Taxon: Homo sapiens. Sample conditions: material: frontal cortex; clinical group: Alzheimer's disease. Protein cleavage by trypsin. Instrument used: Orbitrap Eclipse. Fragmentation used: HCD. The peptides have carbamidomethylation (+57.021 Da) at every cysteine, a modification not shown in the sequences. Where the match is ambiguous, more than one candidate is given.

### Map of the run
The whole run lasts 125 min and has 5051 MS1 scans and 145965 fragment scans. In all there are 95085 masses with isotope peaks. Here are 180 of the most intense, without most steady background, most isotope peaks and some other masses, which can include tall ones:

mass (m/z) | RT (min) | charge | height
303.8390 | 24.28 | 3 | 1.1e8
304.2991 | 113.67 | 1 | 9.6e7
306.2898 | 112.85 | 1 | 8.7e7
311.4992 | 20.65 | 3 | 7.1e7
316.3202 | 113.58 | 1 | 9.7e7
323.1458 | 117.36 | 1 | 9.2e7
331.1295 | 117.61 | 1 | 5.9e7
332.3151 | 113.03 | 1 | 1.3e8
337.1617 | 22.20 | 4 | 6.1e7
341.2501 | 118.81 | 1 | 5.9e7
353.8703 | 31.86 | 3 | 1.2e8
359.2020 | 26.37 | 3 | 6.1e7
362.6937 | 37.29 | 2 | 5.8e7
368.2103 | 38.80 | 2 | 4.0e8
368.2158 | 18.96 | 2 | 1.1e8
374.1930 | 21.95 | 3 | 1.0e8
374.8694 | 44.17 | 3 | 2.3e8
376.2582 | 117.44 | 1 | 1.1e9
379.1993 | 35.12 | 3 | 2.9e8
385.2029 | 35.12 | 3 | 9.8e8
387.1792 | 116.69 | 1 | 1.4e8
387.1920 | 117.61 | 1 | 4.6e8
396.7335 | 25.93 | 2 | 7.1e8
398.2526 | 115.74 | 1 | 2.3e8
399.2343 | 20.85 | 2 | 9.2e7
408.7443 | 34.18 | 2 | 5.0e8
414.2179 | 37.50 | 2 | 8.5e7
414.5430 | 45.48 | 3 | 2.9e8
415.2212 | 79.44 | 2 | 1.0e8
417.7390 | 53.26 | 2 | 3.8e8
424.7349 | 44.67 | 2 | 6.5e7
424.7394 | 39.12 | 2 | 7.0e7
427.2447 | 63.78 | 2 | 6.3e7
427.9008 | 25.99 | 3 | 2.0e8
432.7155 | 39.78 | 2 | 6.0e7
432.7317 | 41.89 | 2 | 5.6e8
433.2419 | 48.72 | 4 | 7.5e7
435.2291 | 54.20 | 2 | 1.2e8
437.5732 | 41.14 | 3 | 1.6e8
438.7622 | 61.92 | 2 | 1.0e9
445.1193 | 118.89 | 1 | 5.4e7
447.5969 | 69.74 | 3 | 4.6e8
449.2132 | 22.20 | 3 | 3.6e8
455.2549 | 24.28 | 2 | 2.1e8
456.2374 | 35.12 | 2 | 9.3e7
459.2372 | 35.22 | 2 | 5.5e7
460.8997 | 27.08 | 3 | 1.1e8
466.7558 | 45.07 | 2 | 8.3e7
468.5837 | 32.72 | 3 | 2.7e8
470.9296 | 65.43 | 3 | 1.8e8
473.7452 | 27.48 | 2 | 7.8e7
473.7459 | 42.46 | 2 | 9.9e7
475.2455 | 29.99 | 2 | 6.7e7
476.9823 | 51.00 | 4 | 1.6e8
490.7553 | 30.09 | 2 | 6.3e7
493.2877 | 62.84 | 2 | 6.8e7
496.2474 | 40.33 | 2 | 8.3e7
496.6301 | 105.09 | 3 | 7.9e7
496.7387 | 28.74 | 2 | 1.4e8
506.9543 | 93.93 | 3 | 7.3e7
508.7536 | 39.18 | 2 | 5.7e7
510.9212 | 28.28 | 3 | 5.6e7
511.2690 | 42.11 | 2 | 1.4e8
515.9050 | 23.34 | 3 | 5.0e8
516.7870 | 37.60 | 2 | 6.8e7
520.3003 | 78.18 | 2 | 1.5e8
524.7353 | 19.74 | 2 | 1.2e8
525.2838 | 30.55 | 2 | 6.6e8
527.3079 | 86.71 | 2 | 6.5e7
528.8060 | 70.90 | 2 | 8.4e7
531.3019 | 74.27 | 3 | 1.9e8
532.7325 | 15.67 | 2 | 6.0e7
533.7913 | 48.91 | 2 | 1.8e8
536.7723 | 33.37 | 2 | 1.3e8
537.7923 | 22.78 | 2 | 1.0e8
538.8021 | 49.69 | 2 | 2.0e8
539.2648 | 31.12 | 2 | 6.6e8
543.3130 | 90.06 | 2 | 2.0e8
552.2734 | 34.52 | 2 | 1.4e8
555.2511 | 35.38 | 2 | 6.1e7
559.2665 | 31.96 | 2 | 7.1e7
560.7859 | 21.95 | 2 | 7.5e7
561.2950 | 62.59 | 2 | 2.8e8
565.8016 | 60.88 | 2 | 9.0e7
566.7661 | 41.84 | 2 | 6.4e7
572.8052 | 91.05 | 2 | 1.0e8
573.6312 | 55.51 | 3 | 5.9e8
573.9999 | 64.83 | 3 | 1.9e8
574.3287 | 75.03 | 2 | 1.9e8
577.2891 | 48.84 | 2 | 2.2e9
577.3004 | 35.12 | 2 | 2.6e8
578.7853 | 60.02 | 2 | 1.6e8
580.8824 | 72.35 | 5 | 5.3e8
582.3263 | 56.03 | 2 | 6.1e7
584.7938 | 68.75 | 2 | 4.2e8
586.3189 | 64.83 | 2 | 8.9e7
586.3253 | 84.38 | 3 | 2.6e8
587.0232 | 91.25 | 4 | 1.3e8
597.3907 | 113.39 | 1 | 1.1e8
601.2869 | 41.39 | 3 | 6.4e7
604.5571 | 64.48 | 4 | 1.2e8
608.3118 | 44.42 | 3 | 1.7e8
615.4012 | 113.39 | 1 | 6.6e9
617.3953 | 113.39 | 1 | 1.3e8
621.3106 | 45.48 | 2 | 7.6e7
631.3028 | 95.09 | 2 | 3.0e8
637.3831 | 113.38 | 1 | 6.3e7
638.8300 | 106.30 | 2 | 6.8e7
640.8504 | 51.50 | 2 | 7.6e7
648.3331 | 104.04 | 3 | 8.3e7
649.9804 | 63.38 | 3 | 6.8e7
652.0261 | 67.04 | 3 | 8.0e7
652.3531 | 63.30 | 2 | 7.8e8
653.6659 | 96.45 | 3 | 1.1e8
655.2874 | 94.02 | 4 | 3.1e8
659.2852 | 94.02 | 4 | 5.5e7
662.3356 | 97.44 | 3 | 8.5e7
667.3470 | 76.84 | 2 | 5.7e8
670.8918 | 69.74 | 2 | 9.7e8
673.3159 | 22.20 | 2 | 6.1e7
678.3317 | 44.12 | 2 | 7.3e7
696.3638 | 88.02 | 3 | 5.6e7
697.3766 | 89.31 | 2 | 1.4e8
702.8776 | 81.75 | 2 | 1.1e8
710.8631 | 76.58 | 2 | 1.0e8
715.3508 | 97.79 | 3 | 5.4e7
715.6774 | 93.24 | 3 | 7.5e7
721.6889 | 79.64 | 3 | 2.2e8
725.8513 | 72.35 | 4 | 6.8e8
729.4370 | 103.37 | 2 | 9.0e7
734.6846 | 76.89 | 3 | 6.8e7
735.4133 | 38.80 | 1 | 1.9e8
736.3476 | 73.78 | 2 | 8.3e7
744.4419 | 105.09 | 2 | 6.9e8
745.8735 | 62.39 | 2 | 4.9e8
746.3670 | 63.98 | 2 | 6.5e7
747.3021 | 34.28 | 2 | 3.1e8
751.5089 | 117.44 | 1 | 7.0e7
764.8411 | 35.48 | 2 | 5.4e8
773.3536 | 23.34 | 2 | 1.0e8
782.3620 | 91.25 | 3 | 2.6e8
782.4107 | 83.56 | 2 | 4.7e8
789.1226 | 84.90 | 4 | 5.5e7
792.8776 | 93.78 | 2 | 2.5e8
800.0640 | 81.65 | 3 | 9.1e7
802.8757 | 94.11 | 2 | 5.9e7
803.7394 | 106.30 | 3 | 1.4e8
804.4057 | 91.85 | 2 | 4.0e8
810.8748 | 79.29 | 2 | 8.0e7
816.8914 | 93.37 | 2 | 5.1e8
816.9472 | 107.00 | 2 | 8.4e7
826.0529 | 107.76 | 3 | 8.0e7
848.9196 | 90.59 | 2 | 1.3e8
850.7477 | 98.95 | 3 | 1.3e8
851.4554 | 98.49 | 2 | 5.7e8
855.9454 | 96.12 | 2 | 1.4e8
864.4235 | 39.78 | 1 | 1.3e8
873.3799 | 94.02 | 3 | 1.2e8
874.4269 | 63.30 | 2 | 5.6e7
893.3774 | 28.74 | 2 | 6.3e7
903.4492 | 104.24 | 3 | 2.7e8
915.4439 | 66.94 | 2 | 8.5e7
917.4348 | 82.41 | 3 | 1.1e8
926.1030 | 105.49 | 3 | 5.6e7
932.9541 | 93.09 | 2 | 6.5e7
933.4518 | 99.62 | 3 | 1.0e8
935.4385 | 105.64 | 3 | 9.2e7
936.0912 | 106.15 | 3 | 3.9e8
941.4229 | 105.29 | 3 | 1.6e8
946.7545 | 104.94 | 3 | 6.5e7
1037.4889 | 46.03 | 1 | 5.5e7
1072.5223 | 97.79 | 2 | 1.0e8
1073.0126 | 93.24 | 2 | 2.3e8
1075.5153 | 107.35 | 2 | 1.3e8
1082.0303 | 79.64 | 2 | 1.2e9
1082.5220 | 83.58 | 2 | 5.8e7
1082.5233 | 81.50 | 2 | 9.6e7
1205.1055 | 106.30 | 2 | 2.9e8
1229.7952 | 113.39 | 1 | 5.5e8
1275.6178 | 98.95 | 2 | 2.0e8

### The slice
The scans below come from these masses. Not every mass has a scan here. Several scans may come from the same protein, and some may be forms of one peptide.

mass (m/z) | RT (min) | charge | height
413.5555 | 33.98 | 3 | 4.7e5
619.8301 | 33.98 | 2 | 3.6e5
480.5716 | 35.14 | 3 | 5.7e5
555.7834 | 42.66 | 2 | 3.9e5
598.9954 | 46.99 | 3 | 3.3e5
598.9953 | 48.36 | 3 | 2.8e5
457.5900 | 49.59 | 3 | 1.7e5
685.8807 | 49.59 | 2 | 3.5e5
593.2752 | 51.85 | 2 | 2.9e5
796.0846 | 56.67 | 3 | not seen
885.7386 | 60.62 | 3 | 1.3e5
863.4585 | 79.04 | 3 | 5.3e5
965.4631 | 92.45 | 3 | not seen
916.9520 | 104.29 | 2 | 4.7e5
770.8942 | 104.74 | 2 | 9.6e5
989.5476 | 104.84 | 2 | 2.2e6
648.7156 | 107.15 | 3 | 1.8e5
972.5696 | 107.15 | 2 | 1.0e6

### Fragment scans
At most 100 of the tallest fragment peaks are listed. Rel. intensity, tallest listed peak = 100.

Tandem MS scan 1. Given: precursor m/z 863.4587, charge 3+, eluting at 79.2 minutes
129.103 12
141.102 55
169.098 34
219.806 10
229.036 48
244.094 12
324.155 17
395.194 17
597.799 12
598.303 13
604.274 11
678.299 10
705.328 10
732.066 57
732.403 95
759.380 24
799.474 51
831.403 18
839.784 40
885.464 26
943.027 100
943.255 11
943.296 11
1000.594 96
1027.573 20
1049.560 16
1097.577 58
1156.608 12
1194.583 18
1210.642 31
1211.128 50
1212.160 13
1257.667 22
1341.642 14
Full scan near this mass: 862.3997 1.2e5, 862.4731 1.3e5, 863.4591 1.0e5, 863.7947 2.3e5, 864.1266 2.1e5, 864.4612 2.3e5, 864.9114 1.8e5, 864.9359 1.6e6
Possible peptides:
1. APPEPPDPGAPRPPPDPGPLPLPGPR: 0.60
2. anything else: 0.40
What each peak is: 1000.59 = y10; 943.03 = y19^2+; 1210.64 = y24^2+; 839.78 = y25^3+ +P; 169.10 = b2 +AP; 395.19 = b4 +PE; 141.10 = a2; 324.16 = internal PPE

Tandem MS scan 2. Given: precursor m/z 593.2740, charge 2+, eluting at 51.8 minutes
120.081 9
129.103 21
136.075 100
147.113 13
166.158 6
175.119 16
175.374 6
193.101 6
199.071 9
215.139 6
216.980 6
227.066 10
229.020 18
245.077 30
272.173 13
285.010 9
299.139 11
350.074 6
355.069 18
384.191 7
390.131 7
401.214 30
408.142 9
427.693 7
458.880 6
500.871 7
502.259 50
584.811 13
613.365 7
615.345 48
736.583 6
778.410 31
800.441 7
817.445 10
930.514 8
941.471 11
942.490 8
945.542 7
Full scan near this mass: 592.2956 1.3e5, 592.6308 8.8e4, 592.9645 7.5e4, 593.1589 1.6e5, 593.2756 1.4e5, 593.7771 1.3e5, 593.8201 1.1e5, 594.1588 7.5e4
Possible peptides:
1. EDYYLTPER: 0.99
What each peak is: 175.12 = y1 +R; 401.21 = y3 +PE; 502.26 = y4 +T; 615.35 = y5 +L; 778.41 = y6 +Y; 941.47 = y7 +Y; 245.08 = b2 +ED; 408.14 = b3 +Y; 384.19 = y3-NH3; 227.07 = b2-H2O; 390.13 = b3-H2O; 215.14 = internal LT; 136.08 = immonium Y

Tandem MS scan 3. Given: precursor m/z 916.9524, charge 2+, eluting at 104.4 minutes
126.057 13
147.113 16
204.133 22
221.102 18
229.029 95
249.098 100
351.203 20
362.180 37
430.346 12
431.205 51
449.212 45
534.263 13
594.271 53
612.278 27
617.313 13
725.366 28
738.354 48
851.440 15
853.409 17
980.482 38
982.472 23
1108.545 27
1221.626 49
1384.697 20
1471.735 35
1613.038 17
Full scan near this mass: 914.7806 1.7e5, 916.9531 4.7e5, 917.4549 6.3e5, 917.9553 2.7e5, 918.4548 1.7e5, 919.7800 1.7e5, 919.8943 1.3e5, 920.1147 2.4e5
Possible peptides:
1. (pyro)-QHLSYLQEIGSGWFGK: 0.99
What each peak is: 147.11 = y1 +K; 204.13 = y2 +G; 351.20 = y3 +F; 738.35 = y7; 851.44 = y8 +I; 980.48 = y9 +E; 1108.55 = y10 +Q; 1221.63 = y11 +L; 1384.70 = y12 +Y; 1471.74 = y13 +S; 249.10 = b2 +(pyro)-QH; 362.18 = b3 +L; 449.21 = b4 +S; 612.28 = b5 +Y; 725.37 = b6 +L; 853.41 = b7 +Q; 982.47 = b8 +E; 431.21 = b4-H2O; 594.27 = b5-H2O; 221.10 = a2

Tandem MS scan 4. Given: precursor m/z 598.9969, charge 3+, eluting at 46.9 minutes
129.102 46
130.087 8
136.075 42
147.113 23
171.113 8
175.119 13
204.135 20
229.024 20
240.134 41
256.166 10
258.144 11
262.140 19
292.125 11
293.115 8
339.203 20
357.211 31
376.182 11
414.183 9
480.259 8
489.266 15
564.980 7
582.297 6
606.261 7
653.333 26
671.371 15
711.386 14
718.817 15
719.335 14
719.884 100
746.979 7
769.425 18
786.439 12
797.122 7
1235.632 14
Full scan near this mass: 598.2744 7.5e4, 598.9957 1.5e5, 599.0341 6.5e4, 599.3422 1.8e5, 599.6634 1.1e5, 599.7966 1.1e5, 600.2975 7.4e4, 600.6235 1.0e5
Possible peptides:
1. EKVPGLNRDPTVLGN(deam)GK: 0.98
What each peak is: 147.11 = y1 +K; 204.14 = y2 +G; 376.18 = y4 +GN(deam); 489.27 = y5 +L; 786.44 = y8 +PTV; 719.88 = y14^2+; 480.26 = y14^3+; 769.43 = y15^2+ +V; 258.14 = b2 +EK; 357.21 = b3 +V; 129.10 = y1-H2O; 130.09 = y1-NH3; 240.13 = b2-H2O; 339.20 = b3-H2O; 171.11 = internal GL; 653.33 = internal PGLNRD

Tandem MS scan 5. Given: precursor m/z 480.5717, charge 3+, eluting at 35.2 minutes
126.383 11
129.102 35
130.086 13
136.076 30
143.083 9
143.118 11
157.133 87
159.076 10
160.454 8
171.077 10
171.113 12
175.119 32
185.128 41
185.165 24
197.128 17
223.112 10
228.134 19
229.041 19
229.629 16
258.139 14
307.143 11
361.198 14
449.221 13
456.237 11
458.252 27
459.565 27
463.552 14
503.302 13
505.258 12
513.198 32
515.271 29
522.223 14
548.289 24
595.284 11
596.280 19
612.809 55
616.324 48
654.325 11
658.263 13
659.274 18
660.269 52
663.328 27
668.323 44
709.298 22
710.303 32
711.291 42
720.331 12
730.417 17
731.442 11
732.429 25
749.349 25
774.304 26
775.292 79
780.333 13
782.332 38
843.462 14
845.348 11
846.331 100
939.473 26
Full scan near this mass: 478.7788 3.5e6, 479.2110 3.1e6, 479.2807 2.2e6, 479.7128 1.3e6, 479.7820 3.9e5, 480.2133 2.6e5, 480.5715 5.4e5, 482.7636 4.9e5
Possible peptides:
1. NTERPPETGPWR: 0.99
What each peak is: 175.12 = y1 +R; 361.20 = y2 +W; 458.25 = y3 +P; 229.63 = y3^2+; 515.27 = y4 +G; 258.14 = y4^2+; 616.32 = y5 +T; 939.47 = y8 +PPE; 548.29 = y9^2+ +R; 612.81 = y10^2+ +E; 663.33 = y11^2+ +T; 654.33 = y11-H2O^2+

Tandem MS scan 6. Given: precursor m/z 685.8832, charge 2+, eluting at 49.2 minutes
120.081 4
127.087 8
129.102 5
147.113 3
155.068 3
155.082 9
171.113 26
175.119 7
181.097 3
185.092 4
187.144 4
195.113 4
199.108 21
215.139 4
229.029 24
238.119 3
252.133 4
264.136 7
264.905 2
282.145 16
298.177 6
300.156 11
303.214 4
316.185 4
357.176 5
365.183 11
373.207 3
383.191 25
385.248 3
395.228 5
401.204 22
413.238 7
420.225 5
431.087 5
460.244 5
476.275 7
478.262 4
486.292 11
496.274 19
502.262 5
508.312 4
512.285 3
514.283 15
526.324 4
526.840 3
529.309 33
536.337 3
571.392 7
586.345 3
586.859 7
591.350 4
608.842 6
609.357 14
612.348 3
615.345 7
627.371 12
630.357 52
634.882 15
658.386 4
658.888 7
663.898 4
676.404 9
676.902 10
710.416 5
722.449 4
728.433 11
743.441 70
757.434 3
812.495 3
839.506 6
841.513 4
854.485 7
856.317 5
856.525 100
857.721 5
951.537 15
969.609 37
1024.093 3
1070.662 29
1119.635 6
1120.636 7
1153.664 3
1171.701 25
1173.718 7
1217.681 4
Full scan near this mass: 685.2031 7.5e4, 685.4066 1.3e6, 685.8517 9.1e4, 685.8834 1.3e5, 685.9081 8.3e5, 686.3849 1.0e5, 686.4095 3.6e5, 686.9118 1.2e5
Possible peptides:
1. GPPPAPPPPPPPPR: 0.90
What each peak is: 175.12 = y1 +R; 757.43 = y7; 854.49 = y8 +P; 951.54 = y9 +P; 476.28 = y9^2+; 1119.64 = y11 +PA; 608.84 = y12^2+ +P; 155.08 = b2 +GP; 252.13 = b3 +P; 420.23 = b5 +PA; 127.09 = a2; 1120.64 = y11 iso1

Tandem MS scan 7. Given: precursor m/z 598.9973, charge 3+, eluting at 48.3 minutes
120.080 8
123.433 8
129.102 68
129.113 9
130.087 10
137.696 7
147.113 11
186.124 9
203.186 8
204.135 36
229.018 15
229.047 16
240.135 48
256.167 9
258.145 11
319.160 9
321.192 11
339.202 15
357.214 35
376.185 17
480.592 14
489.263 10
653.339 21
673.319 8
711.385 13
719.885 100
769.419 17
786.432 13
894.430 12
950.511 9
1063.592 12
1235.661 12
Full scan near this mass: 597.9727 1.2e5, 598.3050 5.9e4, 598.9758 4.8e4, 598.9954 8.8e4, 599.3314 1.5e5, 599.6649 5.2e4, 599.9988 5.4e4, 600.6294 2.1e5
Same precursor as scan 4. Recurring here: that scan's b3, y1, y2, y4, y5, y8, y14^2+ and y15^2+.
Possible peptides:
1. EKVPGLNRDPTVLGN(deam)GK: 0.99
What each peak is: 147.11 = y1 +K; 204.14 = y2 +G; 319.16 = y3 +N(deam); 376.19 = y4 +G; 489.26 = y5 +L; 786.43 = y8 +PTV; 719.89 = y14^2+; 769.42 = y15^2+ +V; 258.15 = b2 +EK; 357.21 = b3 +V; 129.10 = y1-H2O; 130.09 = y1-NH3; 186.12 = y2-H2O; 240.14 = b2-H2O; 339.20 = b3-H2O; 653.34 = internal PGLNRD; 129.11 = immonium R

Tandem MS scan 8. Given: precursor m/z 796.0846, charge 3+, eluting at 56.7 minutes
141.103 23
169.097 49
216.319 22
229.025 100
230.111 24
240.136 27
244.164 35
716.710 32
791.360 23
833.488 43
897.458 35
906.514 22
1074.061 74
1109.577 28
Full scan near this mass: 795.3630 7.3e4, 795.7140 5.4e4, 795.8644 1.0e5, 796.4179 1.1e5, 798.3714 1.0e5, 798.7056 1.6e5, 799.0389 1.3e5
Possible peptides:
1. APAPSAVVSSRN(deam)GGETAPGPLGPAPK: 0.60
2. anything else: 0.40
What each peak is: 244.16 = y2 +PK; 833.49 = y9; 1074.06 = y23^2+; 1109.58 = y24^2+ +A; 169.10 = b2 +AP; 240.14 = b3 +A; 141.10 = a2

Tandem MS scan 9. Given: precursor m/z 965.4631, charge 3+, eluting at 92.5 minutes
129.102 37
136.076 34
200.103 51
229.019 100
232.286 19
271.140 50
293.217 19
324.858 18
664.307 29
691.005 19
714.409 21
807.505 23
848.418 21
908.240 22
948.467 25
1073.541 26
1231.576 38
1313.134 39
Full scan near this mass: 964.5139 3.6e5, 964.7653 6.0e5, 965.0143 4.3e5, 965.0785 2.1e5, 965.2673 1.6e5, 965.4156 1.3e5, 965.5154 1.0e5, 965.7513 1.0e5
Possible peptides:
1. AQAYGELGSLHSQLGNYEQAISCLER: 0.60
2. anything else: 0.40
What each peak is: 664.31 = y5; 848.42 = y7 +AI; 200.10 = b2 +AQ; 271.14 = b3 +A; 136.08 = immonium Y

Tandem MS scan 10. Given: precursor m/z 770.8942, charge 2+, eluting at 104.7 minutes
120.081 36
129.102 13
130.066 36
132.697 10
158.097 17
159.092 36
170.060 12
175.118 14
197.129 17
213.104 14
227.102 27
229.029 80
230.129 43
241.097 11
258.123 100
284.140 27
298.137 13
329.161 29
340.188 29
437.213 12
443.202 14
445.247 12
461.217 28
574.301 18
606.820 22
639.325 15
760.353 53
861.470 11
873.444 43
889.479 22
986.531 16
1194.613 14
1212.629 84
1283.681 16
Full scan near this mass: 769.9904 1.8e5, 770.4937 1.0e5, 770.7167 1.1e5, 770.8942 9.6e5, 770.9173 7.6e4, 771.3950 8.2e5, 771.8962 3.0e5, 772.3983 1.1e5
Possible peptides:
1. WAAPELLGELHGTF: 0.99
What each peak is: 461.22 = y4; 574.30 = y5 +L; 760.35 = y7 +GE; 873.44 = y8 +L; 986.53 = y9 +L; 1212.63 = y11 +PE; 606.82 = y11^2+; 1283.68 = y12 +A; 258.12 = b2 +WA; 329.16 = b3 +A; 443.20 = y4-H2O; 1194.61 = y11-H2O; 230.13 = a2; 227.10 = internal PE; 340.19 = internal PEL; 437.21 = internal GELH; 120.08 = immonium F; 159.09 = immonium W

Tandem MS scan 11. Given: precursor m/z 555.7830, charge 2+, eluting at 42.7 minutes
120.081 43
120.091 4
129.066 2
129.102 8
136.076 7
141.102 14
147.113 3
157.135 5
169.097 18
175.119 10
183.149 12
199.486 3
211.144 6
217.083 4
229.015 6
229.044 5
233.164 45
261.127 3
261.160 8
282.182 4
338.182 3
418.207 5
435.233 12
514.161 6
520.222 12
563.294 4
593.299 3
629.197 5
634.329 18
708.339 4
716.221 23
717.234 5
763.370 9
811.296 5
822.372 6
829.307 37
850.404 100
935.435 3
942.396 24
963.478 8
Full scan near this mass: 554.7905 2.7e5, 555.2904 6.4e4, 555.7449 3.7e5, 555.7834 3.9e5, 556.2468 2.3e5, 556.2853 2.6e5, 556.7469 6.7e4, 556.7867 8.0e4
Possible peptides:
1. FISEAQPYR: 0.99
What each peak is: 175.12 = y1 +R; 338.18 = y2 +Y; 435.23 = y3 +P; 563.29 = y4 +Q; 634.33 = y5 +A; 763.37 = y6 +E; 850.40 = y7 +S; 963.48 = y8 +I; 261.16 = b2 +FI; 418.21 = y3-NH3; 233.16 = a2; 217.08 = internal SE; 120.08 = immonium F; 136.08 = immonium Y

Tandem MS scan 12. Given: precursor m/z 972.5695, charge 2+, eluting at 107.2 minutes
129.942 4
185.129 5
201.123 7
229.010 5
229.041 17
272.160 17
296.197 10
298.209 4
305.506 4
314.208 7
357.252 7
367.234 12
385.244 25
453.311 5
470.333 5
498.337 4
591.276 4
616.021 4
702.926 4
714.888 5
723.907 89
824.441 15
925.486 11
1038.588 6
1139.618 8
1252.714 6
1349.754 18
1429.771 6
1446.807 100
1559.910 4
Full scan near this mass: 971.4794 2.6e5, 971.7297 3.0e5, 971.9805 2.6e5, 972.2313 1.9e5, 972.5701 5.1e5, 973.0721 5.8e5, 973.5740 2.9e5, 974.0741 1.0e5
Possible peptides:
1. LSLALPPLTLTPFPGPGPR: 0.99
What each peak is: 824.44 = y8; 925.49 = y9 +T; 1139.62 = y11 +TL; 1252.71 = y12 +L; 1349.75 = y13 +P; 1446.81 = y14 +P; 723.91 = y14^2+; 1559.91 = y15 +L; 201.12 = b2 +LS; 314.21 = b3 +L; 385.24 = b4 +A; 1429.77 = y14-NH3; 296.20 = b3-H2O; 367.23 = b4-H2O; 357.25 = a4; 185.13 = internal LA; 272.16 = internal SLA

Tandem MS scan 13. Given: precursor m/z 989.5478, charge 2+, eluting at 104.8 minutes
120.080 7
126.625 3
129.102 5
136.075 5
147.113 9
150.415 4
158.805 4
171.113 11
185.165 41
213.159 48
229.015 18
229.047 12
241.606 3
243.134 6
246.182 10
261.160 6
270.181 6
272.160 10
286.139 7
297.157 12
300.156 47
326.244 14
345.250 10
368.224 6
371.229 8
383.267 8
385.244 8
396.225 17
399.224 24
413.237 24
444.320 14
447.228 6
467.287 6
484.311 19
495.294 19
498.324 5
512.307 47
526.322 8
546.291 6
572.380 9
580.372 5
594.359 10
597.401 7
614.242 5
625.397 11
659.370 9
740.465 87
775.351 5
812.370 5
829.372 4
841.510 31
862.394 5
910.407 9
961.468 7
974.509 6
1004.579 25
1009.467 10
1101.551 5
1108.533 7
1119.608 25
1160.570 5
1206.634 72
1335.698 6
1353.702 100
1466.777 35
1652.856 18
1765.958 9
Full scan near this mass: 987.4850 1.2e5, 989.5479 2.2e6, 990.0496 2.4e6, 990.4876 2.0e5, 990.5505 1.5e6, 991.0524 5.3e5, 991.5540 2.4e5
Possible peptides:
1. VILGEIFSDYTPAQVVVK: 0.99
What each peak is: 147.11 = y1 +K; 246.18 = y2 +V; 345.25 = y3 +V; 444.32 = y4 +V; 572.38 = y5 +Q; 740.47 = y7 +PA; 841.51 = y8 +T; 1004.58 = y9 +Y; 1119.61 = y10 +D; 1206.63 = y11 +S; 1353.70 = y12 +F; 1466.78 = y13 +I; 1652.86 = y15 +GE; 1765.96 = y16 +L; 213.16 = b2 +VI; 326.24 = b3 +L; 383.27 = b4 +G; 512.31 = b5 +E; 625.40 = b6 +I; 974.51 = b9 +FSD; 1335.70 = b12 +YTP; 129.10 = y1-H2O; 185.17 = a2; 484.31 = a5; 597.40 = a6; 171.11 = internal LG; 243.13 = internal EI; 261.16 = internal IF; 297.16 = internal PAQ; 300.16 = internal LGE; 396.23 = internal PAQV; 413.24 = internal ILGE; 495.29 = internal PAQVV; 594.36 = internal PAQVVV; 120.08 = immonium F; 136.08 = immonium Y

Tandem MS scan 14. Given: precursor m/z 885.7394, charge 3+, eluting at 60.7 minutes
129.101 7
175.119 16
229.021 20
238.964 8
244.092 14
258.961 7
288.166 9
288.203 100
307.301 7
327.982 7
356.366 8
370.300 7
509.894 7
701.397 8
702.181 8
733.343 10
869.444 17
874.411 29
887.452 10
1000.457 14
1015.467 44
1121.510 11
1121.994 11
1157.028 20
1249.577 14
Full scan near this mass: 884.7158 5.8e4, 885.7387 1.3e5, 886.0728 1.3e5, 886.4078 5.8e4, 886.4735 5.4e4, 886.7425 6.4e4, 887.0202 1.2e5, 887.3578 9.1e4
Possible peptides:
1. GDAVAGWGGHPALGCPHPPEDDSSLR: 0.90
What each peak is: 175.12 = y1 +R; 288.20 = y2 +L; 1015.47 = y9; 1249.58 = y11 +PH; 874.41 = y16^2+; 1121.51 = y21^2+; 1157.03 = y22^2+ +A; 244.09 = b3 +GDA

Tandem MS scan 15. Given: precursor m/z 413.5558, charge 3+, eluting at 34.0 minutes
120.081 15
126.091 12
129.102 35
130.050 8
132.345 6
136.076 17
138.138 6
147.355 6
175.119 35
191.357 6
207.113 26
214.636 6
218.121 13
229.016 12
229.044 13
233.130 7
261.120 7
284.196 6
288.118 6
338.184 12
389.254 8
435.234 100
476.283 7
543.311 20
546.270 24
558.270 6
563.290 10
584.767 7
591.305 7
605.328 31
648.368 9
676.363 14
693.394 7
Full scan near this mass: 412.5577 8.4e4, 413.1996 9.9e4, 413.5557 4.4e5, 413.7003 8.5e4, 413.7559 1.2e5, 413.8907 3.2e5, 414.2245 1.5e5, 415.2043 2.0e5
Against scan 11, the neutral mass is about 128.09 Da heavier. The peaks in common include scan 11's y1, y2, y3 and y4. Moved by the same mass: that scan's b2 to 389.25 (b3 here).
Possible peptides:
1. KFISEAQPYR: 0.99
What each peak is: 175.12 = y1 +R; 338.18 = y2 +Y; 435.23 = y3 +P; 218.12 = y3^2+; 563.29 = y4 +Q; 389.25 = b3 +KFI; 476.28 = b4 +S; 605.33 = b5 +E; 676.36 = b6 +A; 546.27 = y4-NH3; 648.37 = a6; 233.13 = internal PY-CO; 261.12 = internal PY; 288.12 = internal SEA; 120.08 = immonium F; 136.08 = immonium Y

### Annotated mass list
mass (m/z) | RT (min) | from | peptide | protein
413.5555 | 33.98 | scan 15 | KFISEAQPYR | LMTK3
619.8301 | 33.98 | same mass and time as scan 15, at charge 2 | KFISEAQPYR | LMTK3
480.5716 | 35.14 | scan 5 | NTERPPETGPWR | LMTK3
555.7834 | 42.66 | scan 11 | FISEAQPYR | LMTK3
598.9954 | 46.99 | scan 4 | EKVPGLNRDPTVLGN(deam)GK | LMTK3
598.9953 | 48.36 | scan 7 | EKVPGLNRDPTVLGN(deam)GK | LMTK3
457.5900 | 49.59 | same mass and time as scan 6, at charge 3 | GPPPAPPPPPPPPR | LMTK3
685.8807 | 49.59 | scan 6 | GPPPAPPPPPPPPR | LMTK3
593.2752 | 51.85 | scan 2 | EDYYLTPER | LMTK3
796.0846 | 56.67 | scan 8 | APAPSAVVSSRN(deam)GGETAPGPLGPAPK (uncertain) | LMTK3, if the peptide is right
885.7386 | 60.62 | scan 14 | GDAVAGWGGHPALGCPHPPEDDSSLR | LMTK3
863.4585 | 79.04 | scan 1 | APPEPPDPGAPRPPPDPGPLPLPGPR (uncertain) | LMTK3, if the peptide is right
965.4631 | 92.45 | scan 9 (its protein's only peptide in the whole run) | AQAYGELGSLHSQLGNYEQAISCLER (uncertain) | TTC28, if the peptide is right (rests on one peptide)
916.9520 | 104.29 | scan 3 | (pyro)-QHLSYLQEIGSGWFGK | LMTK3
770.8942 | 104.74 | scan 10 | WAAPELLGELHGTF | LMTK3
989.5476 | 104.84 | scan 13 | VILGEIFSDYTPAQVVVK | LMTK3
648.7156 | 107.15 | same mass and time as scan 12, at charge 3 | LSLALPPLTLTPFPGPGPR | LMTK3
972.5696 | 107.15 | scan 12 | LSLALPPLTLTPFPGPGPR | LMTK3

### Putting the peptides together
- Scans 2, 3, 4, 5, 6, 7, 10, 11, 12, 13, 14 and 15: 11 peptides of Serine/threonine-protein kinase LMTK3 (LMTK3, Q96Q04). These scans cover residues 131-164, 177-186, 294-302, 309-322, 686-711, 748-761, 898-914, 1014-1025 and 1231-1249 of its 1460 residues. Scans 1 and 8 may belong here too.